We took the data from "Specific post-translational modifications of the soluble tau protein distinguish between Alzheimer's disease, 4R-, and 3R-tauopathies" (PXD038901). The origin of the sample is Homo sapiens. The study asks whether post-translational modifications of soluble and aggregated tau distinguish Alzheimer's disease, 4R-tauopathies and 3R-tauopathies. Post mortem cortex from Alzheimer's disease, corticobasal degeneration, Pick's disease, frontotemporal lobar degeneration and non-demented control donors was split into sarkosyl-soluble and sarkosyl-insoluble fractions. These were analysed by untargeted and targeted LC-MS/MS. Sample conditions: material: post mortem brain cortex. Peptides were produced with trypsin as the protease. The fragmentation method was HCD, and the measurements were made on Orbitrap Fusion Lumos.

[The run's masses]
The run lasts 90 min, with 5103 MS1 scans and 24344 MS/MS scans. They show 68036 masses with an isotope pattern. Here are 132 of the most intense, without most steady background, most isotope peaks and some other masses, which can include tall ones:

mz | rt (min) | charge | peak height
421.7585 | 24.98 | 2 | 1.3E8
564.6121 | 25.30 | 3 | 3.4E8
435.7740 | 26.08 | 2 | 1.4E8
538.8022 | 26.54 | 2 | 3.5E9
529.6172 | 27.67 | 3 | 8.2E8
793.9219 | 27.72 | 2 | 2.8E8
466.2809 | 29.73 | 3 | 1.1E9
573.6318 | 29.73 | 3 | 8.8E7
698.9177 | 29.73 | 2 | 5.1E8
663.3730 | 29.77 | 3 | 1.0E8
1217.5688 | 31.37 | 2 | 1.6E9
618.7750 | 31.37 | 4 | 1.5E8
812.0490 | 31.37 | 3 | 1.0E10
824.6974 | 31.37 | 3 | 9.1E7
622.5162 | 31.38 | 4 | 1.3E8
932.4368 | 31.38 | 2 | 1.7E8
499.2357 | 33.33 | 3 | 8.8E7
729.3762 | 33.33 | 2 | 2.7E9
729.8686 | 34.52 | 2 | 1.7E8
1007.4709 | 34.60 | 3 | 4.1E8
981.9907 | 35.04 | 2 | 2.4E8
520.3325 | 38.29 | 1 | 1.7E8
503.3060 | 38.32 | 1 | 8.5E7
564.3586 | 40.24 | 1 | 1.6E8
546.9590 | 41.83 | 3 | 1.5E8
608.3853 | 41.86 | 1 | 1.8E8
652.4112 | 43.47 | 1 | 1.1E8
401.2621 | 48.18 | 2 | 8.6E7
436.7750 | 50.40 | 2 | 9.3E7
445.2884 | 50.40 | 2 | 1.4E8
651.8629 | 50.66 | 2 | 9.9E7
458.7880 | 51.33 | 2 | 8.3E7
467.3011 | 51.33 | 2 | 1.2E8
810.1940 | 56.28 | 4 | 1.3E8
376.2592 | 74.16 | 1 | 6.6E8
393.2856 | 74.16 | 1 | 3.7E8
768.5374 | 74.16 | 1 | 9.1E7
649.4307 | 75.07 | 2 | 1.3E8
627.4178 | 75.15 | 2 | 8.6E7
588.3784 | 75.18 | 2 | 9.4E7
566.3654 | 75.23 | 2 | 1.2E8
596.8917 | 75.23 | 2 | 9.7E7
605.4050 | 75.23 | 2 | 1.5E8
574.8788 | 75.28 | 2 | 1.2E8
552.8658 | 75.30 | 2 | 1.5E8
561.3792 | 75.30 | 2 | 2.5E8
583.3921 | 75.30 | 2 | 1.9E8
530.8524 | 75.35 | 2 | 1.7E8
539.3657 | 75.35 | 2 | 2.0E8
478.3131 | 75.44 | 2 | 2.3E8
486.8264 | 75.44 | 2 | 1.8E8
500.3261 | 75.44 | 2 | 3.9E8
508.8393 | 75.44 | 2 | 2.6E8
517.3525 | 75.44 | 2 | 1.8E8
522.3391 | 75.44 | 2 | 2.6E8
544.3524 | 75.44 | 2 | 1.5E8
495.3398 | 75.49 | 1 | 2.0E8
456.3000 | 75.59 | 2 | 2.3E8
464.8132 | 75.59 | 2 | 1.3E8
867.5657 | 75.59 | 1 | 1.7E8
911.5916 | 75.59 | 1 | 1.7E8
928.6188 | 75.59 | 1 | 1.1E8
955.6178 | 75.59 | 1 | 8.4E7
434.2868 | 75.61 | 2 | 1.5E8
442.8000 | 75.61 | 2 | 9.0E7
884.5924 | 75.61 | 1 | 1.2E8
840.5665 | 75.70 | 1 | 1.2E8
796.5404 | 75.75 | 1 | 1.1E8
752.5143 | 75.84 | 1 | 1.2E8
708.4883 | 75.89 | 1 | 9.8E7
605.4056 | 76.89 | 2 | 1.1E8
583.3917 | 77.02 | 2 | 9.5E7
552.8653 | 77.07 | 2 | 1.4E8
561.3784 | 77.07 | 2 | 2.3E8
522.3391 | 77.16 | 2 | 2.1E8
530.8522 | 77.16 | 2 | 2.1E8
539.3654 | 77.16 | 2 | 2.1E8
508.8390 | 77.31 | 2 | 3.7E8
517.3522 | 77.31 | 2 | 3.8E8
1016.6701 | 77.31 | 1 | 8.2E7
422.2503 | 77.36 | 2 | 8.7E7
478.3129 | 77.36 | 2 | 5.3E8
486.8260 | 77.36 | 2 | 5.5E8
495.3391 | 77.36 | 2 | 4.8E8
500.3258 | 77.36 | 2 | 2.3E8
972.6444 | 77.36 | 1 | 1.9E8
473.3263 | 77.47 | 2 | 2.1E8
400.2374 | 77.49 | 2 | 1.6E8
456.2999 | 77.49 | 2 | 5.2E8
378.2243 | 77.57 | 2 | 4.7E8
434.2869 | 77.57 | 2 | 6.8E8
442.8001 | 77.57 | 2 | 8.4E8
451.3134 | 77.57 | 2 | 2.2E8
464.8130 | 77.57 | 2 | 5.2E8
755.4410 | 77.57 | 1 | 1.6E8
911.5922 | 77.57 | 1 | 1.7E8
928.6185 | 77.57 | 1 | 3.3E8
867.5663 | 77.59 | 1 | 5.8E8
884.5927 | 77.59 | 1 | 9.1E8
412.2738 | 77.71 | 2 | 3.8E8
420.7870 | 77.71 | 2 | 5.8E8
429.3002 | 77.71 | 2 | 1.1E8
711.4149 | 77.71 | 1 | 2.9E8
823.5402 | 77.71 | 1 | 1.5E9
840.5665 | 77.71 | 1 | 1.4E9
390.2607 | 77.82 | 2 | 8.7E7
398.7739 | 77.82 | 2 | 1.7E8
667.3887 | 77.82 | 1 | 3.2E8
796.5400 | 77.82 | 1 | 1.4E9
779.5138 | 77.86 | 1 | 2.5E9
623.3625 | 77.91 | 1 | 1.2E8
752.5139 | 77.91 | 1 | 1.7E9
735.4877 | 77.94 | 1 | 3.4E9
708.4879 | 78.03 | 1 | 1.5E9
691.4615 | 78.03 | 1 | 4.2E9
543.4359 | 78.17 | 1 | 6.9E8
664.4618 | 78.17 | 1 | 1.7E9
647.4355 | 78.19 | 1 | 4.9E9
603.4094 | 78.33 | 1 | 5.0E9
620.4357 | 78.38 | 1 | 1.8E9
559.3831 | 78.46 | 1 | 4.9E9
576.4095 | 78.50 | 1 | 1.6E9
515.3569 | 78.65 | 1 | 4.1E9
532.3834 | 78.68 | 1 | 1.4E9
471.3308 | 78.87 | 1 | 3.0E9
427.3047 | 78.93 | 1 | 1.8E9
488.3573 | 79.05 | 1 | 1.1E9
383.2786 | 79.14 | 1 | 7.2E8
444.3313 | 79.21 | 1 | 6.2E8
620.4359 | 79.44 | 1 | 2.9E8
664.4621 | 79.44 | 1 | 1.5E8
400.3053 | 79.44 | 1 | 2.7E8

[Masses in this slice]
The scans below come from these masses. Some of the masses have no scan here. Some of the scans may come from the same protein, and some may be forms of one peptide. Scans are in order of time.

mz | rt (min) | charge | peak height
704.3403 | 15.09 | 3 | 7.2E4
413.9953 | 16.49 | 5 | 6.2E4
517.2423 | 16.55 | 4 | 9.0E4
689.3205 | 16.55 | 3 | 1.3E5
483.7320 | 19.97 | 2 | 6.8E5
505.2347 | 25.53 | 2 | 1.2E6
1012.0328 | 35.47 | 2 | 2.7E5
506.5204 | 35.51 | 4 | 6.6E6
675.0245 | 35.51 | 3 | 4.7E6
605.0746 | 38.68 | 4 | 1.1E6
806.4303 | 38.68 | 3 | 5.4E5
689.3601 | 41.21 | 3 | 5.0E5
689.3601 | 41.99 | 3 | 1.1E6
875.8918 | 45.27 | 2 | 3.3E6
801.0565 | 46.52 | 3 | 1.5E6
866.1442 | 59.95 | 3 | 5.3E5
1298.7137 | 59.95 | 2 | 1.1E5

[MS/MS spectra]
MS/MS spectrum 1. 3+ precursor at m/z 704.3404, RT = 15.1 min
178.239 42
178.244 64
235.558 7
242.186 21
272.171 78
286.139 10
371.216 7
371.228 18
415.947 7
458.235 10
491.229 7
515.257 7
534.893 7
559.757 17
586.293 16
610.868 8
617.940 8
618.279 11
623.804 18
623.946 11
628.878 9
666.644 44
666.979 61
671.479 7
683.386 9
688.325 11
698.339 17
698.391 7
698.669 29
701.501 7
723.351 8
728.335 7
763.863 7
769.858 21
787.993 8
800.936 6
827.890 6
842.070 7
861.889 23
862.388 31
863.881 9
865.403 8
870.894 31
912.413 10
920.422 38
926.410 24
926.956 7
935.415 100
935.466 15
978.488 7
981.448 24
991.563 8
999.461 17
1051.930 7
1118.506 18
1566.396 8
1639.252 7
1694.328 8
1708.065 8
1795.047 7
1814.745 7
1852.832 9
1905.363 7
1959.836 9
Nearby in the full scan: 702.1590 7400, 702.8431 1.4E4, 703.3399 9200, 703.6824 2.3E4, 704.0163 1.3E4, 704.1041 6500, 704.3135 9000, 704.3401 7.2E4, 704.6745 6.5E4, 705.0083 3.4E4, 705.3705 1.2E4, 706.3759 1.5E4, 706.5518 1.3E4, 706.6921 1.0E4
Suggested sequence: IKEW(+15.99)YEKHGNSHQGEPR
Posterior probability: 0.90
Close rivals: none found
Ion assignments: 242.186 b2 | 272.171 y2 | 371.228 b3 | 458.235 y4 | 491.229 y9²⁺ | 559.757 y10²⁺ | 586.293 y5 | 623.804 y11²⁺ | 623.946 y15³⁺ | 666.644 y16³⁺ | 666.979 y16³⁺ 13C | 688.325 y12²⁺ | 698.339 p-H2O³⁺ | 698.669 p-NH3³⁺ | 723.351 y6 | 769.858 y13²⁺ | 861.889 y14-H2O²⁺ | 862.388 y14-NH3²⁺ | 865.403 b6 | 870.894 y14²⁺ | 920.422 b15²⁺ | 926.410 y15-H2O²⁺ | 935.415 y15²⁺ | 981.448 y9 | 999.461 y16²⁺ | 1118.506 y10

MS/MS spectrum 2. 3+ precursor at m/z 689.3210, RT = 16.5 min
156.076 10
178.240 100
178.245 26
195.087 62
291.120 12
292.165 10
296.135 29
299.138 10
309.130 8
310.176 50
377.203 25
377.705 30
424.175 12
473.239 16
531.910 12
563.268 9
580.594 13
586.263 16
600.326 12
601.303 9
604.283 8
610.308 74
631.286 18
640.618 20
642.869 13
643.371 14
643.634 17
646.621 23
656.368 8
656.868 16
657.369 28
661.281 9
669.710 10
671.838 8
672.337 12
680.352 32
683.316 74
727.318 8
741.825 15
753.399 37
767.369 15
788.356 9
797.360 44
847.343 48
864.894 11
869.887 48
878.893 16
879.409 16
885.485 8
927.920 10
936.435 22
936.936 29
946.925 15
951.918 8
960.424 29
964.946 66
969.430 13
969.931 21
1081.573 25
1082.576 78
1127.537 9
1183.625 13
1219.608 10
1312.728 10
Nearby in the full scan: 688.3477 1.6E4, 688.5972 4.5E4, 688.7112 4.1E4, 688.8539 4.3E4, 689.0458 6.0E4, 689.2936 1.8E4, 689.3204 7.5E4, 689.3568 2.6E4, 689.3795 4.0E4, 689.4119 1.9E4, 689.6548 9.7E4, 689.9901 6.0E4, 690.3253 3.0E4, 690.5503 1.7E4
Suggested sequence: HGNSHQGEPRDYSKYYK
Posterior probability: 0.99
Close rivals: none found
Ion assignments: 195.087 b2 | 291.120 b3-H2O | 292.165 y2-H2O | 309.130 b3 | 310.176 y2 | 424.175 b8²⁺ | 473.239 y3 | 601.303 y9-H2O²⁺ | 610.308 y9²⁺ | 643.634 y16³⁺ | 661.281 b6 | 683.316 p-H2O³⁺ | 767.369 y12²⁺ | 788.356 b14-H2O²⁺ | 797.360 b14²⁺ | 847.343 b8 | 869.887 b15-H2O²⁺ | 878.893 b15²⁺ | 879.409 y14²⁺ | 927.920 y15-NH3²⁺ | 936.435 y15²⁺ | 936.936 y15²⁺ 13C | 951.918 b16-NH3²⁺ | 960.424 b16²⁺ | 964.946 y16²⁺ | 1219.608 y9

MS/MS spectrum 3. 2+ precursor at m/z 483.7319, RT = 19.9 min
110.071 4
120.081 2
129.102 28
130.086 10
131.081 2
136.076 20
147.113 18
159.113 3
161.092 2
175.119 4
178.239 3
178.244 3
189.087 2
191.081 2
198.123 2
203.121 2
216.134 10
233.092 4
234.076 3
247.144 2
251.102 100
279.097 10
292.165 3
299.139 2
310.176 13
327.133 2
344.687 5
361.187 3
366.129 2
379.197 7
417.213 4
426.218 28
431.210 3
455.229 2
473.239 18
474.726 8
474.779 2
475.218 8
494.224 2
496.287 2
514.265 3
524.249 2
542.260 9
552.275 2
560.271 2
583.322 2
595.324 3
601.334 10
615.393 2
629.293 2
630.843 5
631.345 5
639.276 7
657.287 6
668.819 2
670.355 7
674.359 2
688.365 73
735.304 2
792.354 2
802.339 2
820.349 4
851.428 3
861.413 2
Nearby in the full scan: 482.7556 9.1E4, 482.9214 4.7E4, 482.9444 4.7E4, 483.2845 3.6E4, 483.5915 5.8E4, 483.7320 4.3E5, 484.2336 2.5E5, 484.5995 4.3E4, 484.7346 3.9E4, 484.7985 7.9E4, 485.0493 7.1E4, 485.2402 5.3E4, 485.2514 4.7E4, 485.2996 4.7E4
Suggested sequence: DYSKYYK
Posterior probability: 0.99
Close rivals: none found
Ion assignments: 129.102 y1-H2O | 130.086 y1-NH3 | 136.076 immonium Y | 147.113 y1 | 198.123 internal SK-H2O | 216.134 internal SK | 251.102 a2 | 279.097 b2 | 292.165 y2-H2O | 299.139 internal YY-CO | 310.176 y2 | 327.133 internal YY | 344.687 y5²⁺ | 361.187 internal YSK-H2O | 366.129 b3 | 379.197 internal YSK | 417.213 y6-H2O²⁺ | 426.218 y6²⁺ | 455.229 y3-H2O | 473.239 y3 | 474.726 p-H2O²⁺ | 475.218 p-NH3²⁺ | 494.224 b4 | 542.260 internal YSKY | 583.322 y4-H2O | 601.334 y4 | 629.293 a5 | 639.276 b5-H2O | 657.287 b5 | 670.355 y5-H2O | 688.365 y5 | 792.354 a6 | 802.339 b6-H2O | 820.349 b6 | 851.428 y6

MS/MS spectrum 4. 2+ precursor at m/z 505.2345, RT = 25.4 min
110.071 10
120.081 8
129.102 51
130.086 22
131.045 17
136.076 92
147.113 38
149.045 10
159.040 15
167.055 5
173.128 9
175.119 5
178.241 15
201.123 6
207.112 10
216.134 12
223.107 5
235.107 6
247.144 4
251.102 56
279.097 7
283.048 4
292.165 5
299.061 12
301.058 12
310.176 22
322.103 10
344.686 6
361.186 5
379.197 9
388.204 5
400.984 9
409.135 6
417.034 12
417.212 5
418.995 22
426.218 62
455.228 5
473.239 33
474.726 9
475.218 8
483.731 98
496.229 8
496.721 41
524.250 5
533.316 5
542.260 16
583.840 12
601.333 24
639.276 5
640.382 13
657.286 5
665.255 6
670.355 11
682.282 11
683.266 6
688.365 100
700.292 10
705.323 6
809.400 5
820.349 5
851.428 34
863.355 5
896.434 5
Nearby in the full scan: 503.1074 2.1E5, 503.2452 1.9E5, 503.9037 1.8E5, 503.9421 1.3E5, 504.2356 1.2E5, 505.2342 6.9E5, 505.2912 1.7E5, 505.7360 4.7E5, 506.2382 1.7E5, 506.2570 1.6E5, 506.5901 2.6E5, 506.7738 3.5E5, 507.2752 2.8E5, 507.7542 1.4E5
Relative to scan 3, this peptide measures about 43.01 Da heavier. Shared peaks include that scan's y1, y2, y3, y4, y5, y5²⁺, y6 and y6²⁺. Shifted by that mass: that scan's b2 to 322.103, b3 to 409.135, b5 to 700.292, b6 to 863.355.
Suggested sequence: (+43.01)-DYSKYYK
Posterior probability: 0.90
Close rivals: none found
Ion assignments: 129.102 y1-H2O | 130.086 y1-NH3 | 131.045 a1 | 136.076 immonium Y | 147.113 y1 | 159.040 b1 | 216.134 internal SK | 223.107 internal YS-CO | 251.102 internal YS | 292.165 y2-H2O | 310.176 y2 | 322.103 b2 | 344.686 y5²⁺ | 361.186 internal YSK-H2O | 379.197 internal YSK | 409.135 b3 | 417.212 y6-H2O²⁺ | 426.218 y6²⁺ | 455.228 y3-H2O | 473.239 y3 | 496.229 p-H2O²⁺ | 496.721 p-NH3²⁺ | 542.260 internal YSKY | 601.333 y4 | 670.355 y5-H2O | 682.282 b5-H2O | 683.266 b5-NH3 | 688.365 y5 | 700.292 b5 | 851.428 y6 | 863.355 b6

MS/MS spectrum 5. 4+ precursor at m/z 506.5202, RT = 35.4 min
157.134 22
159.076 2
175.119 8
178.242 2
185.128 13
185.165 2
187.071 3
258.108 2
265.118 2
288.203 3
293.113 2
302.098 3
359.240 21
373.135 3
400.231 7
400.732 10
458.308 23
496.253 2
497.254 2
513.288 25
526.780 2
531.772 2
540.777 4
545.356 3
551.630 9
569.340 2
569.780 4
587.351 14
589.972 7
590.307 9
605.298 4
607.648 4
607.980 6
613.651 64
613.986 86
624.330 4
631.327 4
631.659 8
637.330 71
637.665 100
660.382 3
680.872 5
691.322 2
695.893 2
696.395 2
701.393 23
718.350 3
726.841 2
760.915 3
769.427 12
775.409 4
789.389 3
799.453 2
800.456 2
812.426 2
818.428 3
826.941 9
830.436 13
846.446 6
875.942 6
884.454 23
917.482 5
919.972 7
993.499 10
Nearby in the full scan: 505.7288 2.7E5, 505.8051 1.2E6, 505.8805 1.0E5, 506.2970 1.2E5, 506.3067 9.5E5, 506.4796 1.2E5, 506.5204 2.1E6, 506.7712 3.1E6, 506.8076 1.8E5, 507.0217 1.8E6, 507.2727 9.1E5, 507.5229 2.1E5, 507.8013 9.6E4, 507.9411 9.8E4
Suggested sequence: LAADDFRLKYENEVALR
Posterior probability: 0.99
Close rivals: none found
Ion assignments: 157.134 a2 | 159.076 internal AD-CO | 175.119 y1 | 185.128 b2 | 187.071 internal AD | 258.108 internal AAD | 265.118 internal YE-CO | 288.203 y2 | 293.113 internal YE | 302.098 internal ADD | 359.240 y3 | 373.135 internal ENE | 458.308 y4 | 497.254 y8²⁺ | 513.288 y12³⁺ | 545.356 internal FRLK | 551.630 y13³⁺ | 569.340 y5-H2O | 587.351 y5 | 589.972 y14³⁺ | 590.307 y14³⁺ 13C | 613.651 y15³⁺ | 613.986 y15³⁺ 13C | 637.330 y16³⁺ | 637.665 y16³⁺ 13C | 695.893 y11²⁺ | 696.395 y11²⁺ 13C | 701.393 y6 | 760.915 y12-NH3²⁺ | 769.427 y12²⁺ | 789.389 b7 | 812.426 y7-H2O | 818.428 y13-NH3²⁺ | 826.941 y13²⁺ | 830.436 y7 | 875.942 y14-NH3²⁺ | 884.454 y14²⁺ | 919.972 y15²⁺ | 993.499 y8

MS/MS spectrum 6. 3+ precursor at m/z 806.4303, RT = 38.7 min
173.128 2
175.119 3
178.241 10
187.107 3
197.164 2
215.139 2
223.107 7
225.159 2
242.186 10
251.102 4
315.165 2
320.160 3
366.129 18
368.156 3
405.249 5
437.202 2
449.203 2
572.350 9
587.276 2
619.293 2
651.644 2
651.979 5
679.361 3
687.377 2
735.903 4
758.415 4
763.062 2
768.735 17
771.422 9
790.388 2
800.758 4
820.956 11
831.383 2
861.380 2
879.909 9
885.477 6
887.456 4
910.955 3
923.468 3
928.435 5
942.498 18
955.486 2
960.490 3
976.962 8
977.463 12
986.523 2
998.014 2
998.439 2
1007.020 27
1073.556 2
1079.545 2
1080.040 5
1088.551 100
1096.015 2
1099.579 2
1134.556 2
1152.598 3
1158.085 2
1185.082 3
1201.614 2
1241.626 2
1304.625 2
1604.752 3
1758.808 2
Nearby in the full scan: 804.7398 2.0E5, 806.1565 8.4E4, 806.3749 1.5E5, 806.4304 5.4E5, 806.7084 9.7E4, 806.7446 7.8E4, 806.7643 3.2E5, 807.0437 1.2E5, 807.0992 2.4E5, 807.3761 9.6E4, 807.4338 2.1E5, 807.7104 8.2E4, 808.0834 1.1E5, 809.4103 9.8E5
Suggested sequence: LKYENEVALRQSVEADINGLR
Posterior probability: 0.99
Close rivals: none found
Ion assignments: 175.119 y1 | 187.107 internal SV | 225.159 b2-NH3 | 242.186 b2 | 315.165 internal QSV | 405.249 b3 | 572.350 y5 | 679.361 y12²⁺ | 687.377 y6 | 735.903 y13²⁺ | 758.415 y7 | 768.735 y20³⁺ | 771.422 y14²⁺ | 800.758 p-NH3³⁺ | 820.956 y15²⁺ | 885.477 y16²⁺ | 887.456 y8 | 923.468 b16²⁺ | 942.498 y17²⁺ | 986.523 y9 | 998.014 y18-H2O²⁺ | 1007.020 y18²⁺ | 1073.556 y10 | 1079.545 y19-H2O²⁺ | 1080.040 y19-NH3²⁺ | 1088.551 y19²⁺ | 1152.598 y20²⁺ | 1201.614 y11
Likely co-fragmented peptide: SYDVPPPPMEPDHPFYSNISK, 3+, precursor 806.38. Ions: 251.102 b2 | 366.129 b3 | 955.486 y8 | 1304.625 y11 | 1758.808 y15

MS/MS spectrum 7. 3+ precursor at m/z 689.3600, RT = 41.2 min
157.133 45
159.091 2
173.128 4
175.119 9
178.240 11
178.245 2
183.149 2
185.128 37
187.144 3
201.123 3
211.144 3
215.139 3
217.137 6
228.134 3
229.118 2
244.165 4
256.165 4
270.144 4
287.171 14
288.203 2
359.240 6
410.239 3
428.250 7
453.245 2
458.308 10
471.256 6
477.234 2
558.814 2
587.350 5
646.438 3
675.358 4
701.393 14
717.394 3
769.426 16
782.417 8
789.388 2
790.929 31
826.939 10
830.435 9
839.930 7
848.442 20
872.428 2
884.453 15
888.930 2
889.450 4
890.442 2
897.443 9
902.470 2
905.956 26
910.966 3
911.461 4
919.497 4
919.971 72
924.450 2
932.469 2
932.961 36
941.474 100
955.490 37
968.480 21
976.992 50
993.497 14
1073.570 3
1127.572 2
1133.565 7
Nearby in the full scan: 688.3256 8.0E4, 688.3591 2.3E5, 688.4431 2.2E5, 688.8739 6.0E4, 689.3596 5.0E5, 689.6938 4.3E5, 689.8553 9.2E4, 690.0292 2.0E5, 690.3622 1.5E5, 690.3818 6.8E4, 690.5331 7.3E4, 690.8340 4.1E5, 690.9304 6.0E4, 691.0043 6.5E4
Compared with scan 5, this peptide measures about 43.01 Da heavier. Recurring here: that scan's y1, y2, y3, y4, y5, y6, y7 and y8. Moved by the same mass, divided by the ion's charge: that scan's y11²⁺ to 717.394, y12²⁺ to 790.929, y13²⁺ to 848.442, y14²⁺ to 905.956, y15²⁺ to 941.474.
Suggested sequence: LAADDFRLK(+43.01)YENEVALR
Posterior probability: 0.90
Close rivals: none found
Ion assignments: 157.133 a2 | 175.119 y1 | 185.128 b2 | 201.123 internal EV-CO | 229.118 internal EV | 256.165 b3 | 288.203 y2 | 359.240 y3 | 458.308 y4 | 587.350 y5 | 701.393 y6 | 717.394 y11²⁺ | 782.417 y12-NH3²⁺ | 789.388 b7 | 790.929 y12²⁺ | 830.435 y7 | 839.930 y13-NH3²⁺ | 848.442 y13²⁺ | 884.453 b8-H2O | 897.443 y14-NH3²⁺ | 902.470 b8 | 905.956 y14²⁺ | 932.469 y15-H2O²⁺ | 932.961 y15-NH3²⁺ | 941.474 y15²⁺ | 968.480 y16-NH3²⁺ | 976.992 y16²⁺ | 993.497 y8 | 1073.570 b9

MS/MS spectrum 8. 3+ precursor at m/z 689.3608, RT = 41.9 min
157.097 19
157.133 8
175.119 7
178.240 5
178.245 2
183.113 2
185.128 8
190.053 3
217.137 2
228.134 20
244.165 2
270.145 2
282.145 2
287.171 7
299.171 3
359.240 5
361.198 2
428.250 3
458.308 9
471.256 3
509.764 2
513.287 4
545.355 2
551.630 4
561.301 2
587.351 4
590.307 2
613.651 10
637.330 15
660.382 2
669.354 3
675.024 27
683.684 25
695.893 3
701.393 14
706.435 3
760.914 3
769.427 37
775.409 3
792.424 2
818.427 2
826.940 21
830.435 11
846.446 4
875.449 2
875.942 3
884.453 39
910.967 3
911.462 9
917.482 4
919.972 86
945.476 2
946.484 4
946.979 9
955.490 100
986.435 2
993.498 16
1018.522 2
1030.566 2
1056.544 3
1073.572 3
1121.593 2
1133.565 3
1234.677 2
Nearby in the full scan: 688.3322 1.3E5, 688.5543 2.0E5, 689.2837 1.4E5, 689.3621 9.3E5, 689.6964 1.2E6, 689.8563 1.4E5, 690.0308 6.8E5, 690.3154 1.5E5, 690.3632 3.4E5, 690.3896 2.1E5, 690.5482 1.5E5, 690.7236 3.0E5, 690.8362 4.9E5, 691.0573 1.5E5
Same precursor as scan 7. A modification may sit on another residue here, which would move the fragments between the two sites. The peaks in common include scan 7's b9, y1, y3, y4, y5, y6, y7 and y8.
Suggested sequence: (+43.01)-LAADDFRLKYENEVALR
Posterior probability: 0.80
Close rivals: none found
Ion assignments: 157.097 b1 | 157.133 internal AL-CO | 175.119 y1 | 185.128 internal AL | 228.134 b2 | 299.171 b3 | 359.240 y3 | 458.308 y4 | 545.355 internal FRLK | 561.301 y9²⁺ | 587.351 y5 | 613.651 y15³⁺ | 637.330 y16³⁺ | 683.684 p-NH3³⁺ | 695.893 y11²⁺ | 701.393 y6 | 760.914 y12-NH3²⁺ | 769.427 y12²⁺ | 818.427 y13-NH3²⁺ | 826.940 y13²⁺ | 830.435 y7 | 875.449 y14-H2O²⁺ | 875.942 y14-NH3²⁺ | 884.453 y14²⁺ | 910.967 y15-H2O²⁺ | 911.462 y15-NH3²⁺ | 917.482 a8 | 919.972 y15²⁺ | 945.476 b8 | 946.484 b16²⁺ | 946.979 y16-NH3²⁺ | 955.490 y16²⁺ | 993.498 y8 | 1056.544 b9-NH3 | 1073.572 b9 | 1121.593 y9 | 1234.677 y10

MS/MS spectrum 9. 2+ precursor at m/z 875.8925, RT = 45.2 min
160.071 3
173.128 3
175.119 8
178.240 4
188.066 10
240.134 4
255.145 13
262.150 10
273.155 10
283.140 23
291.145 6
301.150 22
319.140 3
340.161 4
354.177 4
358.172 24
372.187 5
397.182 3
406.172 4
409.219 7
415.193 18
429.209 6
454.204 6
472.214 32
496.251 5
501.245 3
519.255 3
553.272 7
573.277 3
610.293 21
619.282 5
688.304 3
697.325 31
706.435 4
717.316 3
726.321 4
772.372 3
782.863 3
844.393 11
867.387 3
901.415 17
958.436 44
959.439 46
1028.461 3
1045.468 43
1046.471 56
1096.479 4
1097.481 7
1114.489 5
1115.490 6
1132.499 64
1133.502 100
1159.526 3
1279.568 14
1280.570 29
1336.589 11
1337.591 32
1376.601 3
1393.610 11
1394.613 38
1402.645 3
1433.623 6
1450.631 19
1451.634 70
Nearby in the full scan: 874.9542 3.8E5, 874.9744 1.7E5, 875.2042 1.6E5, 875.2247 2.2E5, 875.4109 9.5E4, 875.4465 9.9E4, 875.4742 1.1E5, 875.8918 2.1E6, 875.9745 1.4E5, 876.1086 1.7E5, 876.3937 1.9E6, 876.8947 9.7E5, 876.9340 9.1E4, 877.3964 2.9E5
Suggested sequence: (+43.01)-GSLGGGFSSGGFSGGSFSR
Posterior probability: 0.85
Close rivals: none found
Ion assignments: 160.071 a2 | 175.119 y1 | 188.066 b2 | 262.150 y2 | 273.155 a3 | 283.140 b3-H2O | 301.150 b3 | 319.140 internal GGGF | 340.161 b4-H2O | 358.172 b4 | 397.182 b5-H2O | 409.219 y3 | 415.193 b5 | 454.204 b6-H2O | 472.214 b6 | 496.251 y4 | 553.272 y5 | 610.293 y6 | 619.282 b7 | 688.304 b8-H2O | 697.325 y7 | 844.393 y8 | 901.415 y9 | 958.436 y10 | 959.439 y10 13C | 1045.468 y11 | 1046.471 y11 13C | 1114.489 y12-H2O | 1132.499 y12 | 1279.568 y13 | 1336.589 y14 | 1393.610 y15 | 1450.631 y16

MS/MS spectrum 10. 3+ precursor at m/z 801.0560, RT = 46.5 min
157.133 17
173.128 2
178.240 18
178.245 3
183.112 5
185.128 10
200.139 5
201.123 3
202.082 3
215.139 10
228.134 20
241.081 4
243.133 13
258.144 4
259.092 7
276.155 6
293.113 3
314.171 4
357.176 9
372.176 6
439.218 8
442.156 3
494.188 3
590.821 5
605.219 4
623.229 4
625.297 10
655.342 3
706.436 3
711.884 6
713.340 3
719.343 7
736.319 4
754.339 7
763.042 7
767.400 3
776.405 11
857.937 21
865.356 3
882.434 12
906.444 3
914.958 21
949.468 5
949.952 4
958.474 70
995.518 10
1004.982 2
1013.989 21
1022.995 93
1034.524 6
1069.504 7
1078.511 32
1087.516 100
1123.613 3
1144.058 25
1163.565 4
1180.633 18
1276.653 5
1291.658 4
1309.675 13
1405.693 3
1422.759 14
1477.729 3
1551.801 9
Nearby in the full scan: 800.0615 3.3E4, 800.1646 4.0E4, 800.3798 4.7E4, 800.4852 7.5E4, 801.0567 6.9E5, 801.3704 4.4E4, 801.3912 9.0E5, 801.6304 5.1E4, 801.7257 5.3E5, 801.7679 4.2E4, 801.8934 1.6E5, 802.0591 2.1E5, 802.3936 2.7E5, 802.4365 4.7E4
Suggested sequence: (+43.01)-ALEESNYELEGKIKEWYEK
Posterior probability: 0.80
Close rivals: none found
Ion assignments: 200.139 a2 | 202.082 internal SN | 215.139 internal LE-CO | 228.134 b2 | 241.081 internal EE-H2O | 243.133 internal LE | 258.144 y2-H2O | 259.092 internal EE | 276.155 y2 | 293.113 internal YE | 357.176 b3 | 372.176 internal LEE | 439.218 y3 | 494.188 internal ESNY | 590.821 y9²⁺ | 625.297 y4 | 655.342 y10²⁺ | 711.884 y11²⁺ | 754.339 y5 | 763.042 y18³⁺ | 767.400 y12-H2O²⁺ | 776.405 y12²⁺ | 857.937 y13²⁺ | 882.434 y6 | 906.444 y14-NH3²⁺ | 914.958 y14²⁺ | 949.468 y15-H2O²⁺ | 949.952 y15-NH3²⁺ | 958.474 y15²⁺ | 995.518 y7 | 1013.989 y16-H2O²⁺ | 1022.995 y16²⁺ | 1078.511 y17-H2O²⁺ | 1087.516 y17²⁺ | 1123.613 y8 | 1144.058 y18²⁺ | 1180.633 y9 | 1291.658 y10-H2O | 1309.675 y10 | 1422.759 y11 | 1551.801 y12

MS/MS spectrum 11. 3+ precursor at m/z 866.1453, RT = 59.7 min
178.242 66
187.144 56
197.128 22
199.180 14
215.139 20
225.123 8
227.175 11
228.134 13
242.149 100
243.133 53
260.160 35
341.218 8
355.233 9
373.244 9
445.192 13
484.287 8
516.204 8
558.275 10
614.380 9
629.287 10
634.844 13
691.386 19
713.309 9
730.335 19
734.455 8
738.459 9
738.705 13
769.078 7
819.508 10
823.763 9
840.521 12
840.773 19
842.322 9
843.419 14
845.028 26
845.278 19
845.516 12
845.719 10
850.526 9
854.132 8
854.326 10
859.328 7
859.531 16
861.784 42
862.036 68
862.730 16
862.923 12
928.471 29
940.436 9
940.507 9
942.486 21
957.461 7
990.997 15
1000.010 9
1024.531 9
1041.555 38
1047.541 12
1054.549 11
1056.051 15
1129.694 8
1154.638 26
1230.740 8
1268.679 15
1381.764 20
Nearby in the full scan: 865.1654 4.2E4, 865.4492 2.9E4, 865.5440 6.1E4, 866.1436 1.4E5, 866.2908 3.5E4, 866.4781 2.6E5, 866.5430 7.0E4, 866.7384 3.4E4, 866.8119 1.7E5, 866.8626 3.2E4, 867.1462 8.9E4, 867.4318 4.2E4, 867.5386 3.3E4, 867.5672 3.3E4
Suggested sequence: TIDDLKNQILNLTTDNANILLQI
Posterior probability: 0.99
Close rivals: none found
Ion assignments: 187.144 a2 | 197.128 b2-H2O | 215.139 b2 | 242.149 y2-H2O | 243.133 y2-NH3 | 260.160 y2 | 341.218 internal ILN | 355.233 y3-H2O | 373.244 y3 | 445.192 b4 | 484.287 internal LKNQ | 558.275 b5 | 634.844 b11²⁺ | 691.386 b12²⁺ | 928.471 b8 | 942.486 b17²⁺ | 990.997 b18-NH3²⁺ | 1024.531 b9-NH3 | 1041.555 b9 | 1047.541 b19-NH3²⁺ | 1056.051 b19²⁺ | 1154.638 b10 | 1268.679 b11 | 1381.764 b12

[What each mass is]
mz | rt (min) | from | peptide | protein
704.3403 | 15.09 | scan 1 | IKEW(+15.99)YEKHGNSHQGEPR | KRT10 (or a close relative)
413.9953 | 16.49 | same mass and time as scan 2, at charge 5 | HGNSHQGEPRDYSKYYK | KRT10 (or a close relative)
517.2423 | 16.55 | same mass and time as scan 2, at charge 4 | HGNSHQGEPRDYSKYYK | KRT10 (or a close relative)
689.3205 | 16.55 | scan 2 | HGNSHQGEPRDYSKYYK | KRT10 (or a close relative)
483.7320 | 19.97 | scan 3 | DYSKYYK | KRT10 (or a close relative)
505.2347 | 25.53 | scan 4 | (+43.01)-DYSKYYK | KRT10 (or a close relative)
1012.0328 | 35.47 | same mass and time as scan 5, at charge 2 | LAADDFRLKYENEVALR | KRT10 (or a close relative)
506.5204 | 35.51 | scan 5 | LAADDFRLKYENEVALR | KRT10 (or a close relative)
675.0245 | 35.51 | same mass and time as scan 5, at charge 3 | LAADDFRLKYENEVALR | KRT10 (or a close relative)
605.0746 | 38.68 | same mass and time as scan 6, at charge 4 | LKYENEVALRQSVEADINGLR | KRT10 (or a close relative)
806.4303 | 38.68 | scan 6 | LKYENEVALRQSVEADINGLR | KRT10 (or a close relative)
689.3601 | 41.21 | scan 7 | LAADDFRLK(+43.01)YENEVALR | KRT10 (or a close relative)
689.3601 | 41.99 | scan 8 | (+43.01)-LAADDFRLKYENEVALR (uncertain) | KRT10 (or a close relative), if the peptide is right
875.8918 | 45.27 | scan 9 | (+43.01)-GSLGGGFSSGGFSGGSFSR | KRT10 (or a close relative)
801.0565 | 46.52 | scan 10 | (+43.01)-ALEESNYELEGKIKEWYEK (uncertain) | KRT10 (or a close relative), if the peptide is right
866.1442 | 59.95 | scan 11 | TIDDLKNQILNLTTDNANILLQI | KRT10 (or a close relative)
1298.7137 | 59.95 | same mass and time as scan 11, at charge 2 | TIDDLKNQILNLTTDNANILLQI | KRT10 (or a close relative)

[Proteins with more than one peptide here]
- Scans 1, 2, 3, 4, 5, 6, 7, 9 and 11: 7 peptides of Keratin, type I cytoskeletal 10 (KRT10, P13645). These scans cover residues 41-59, 178-224 and 229-256 of its 584 residues. Scans 8 and 10 may belong here too.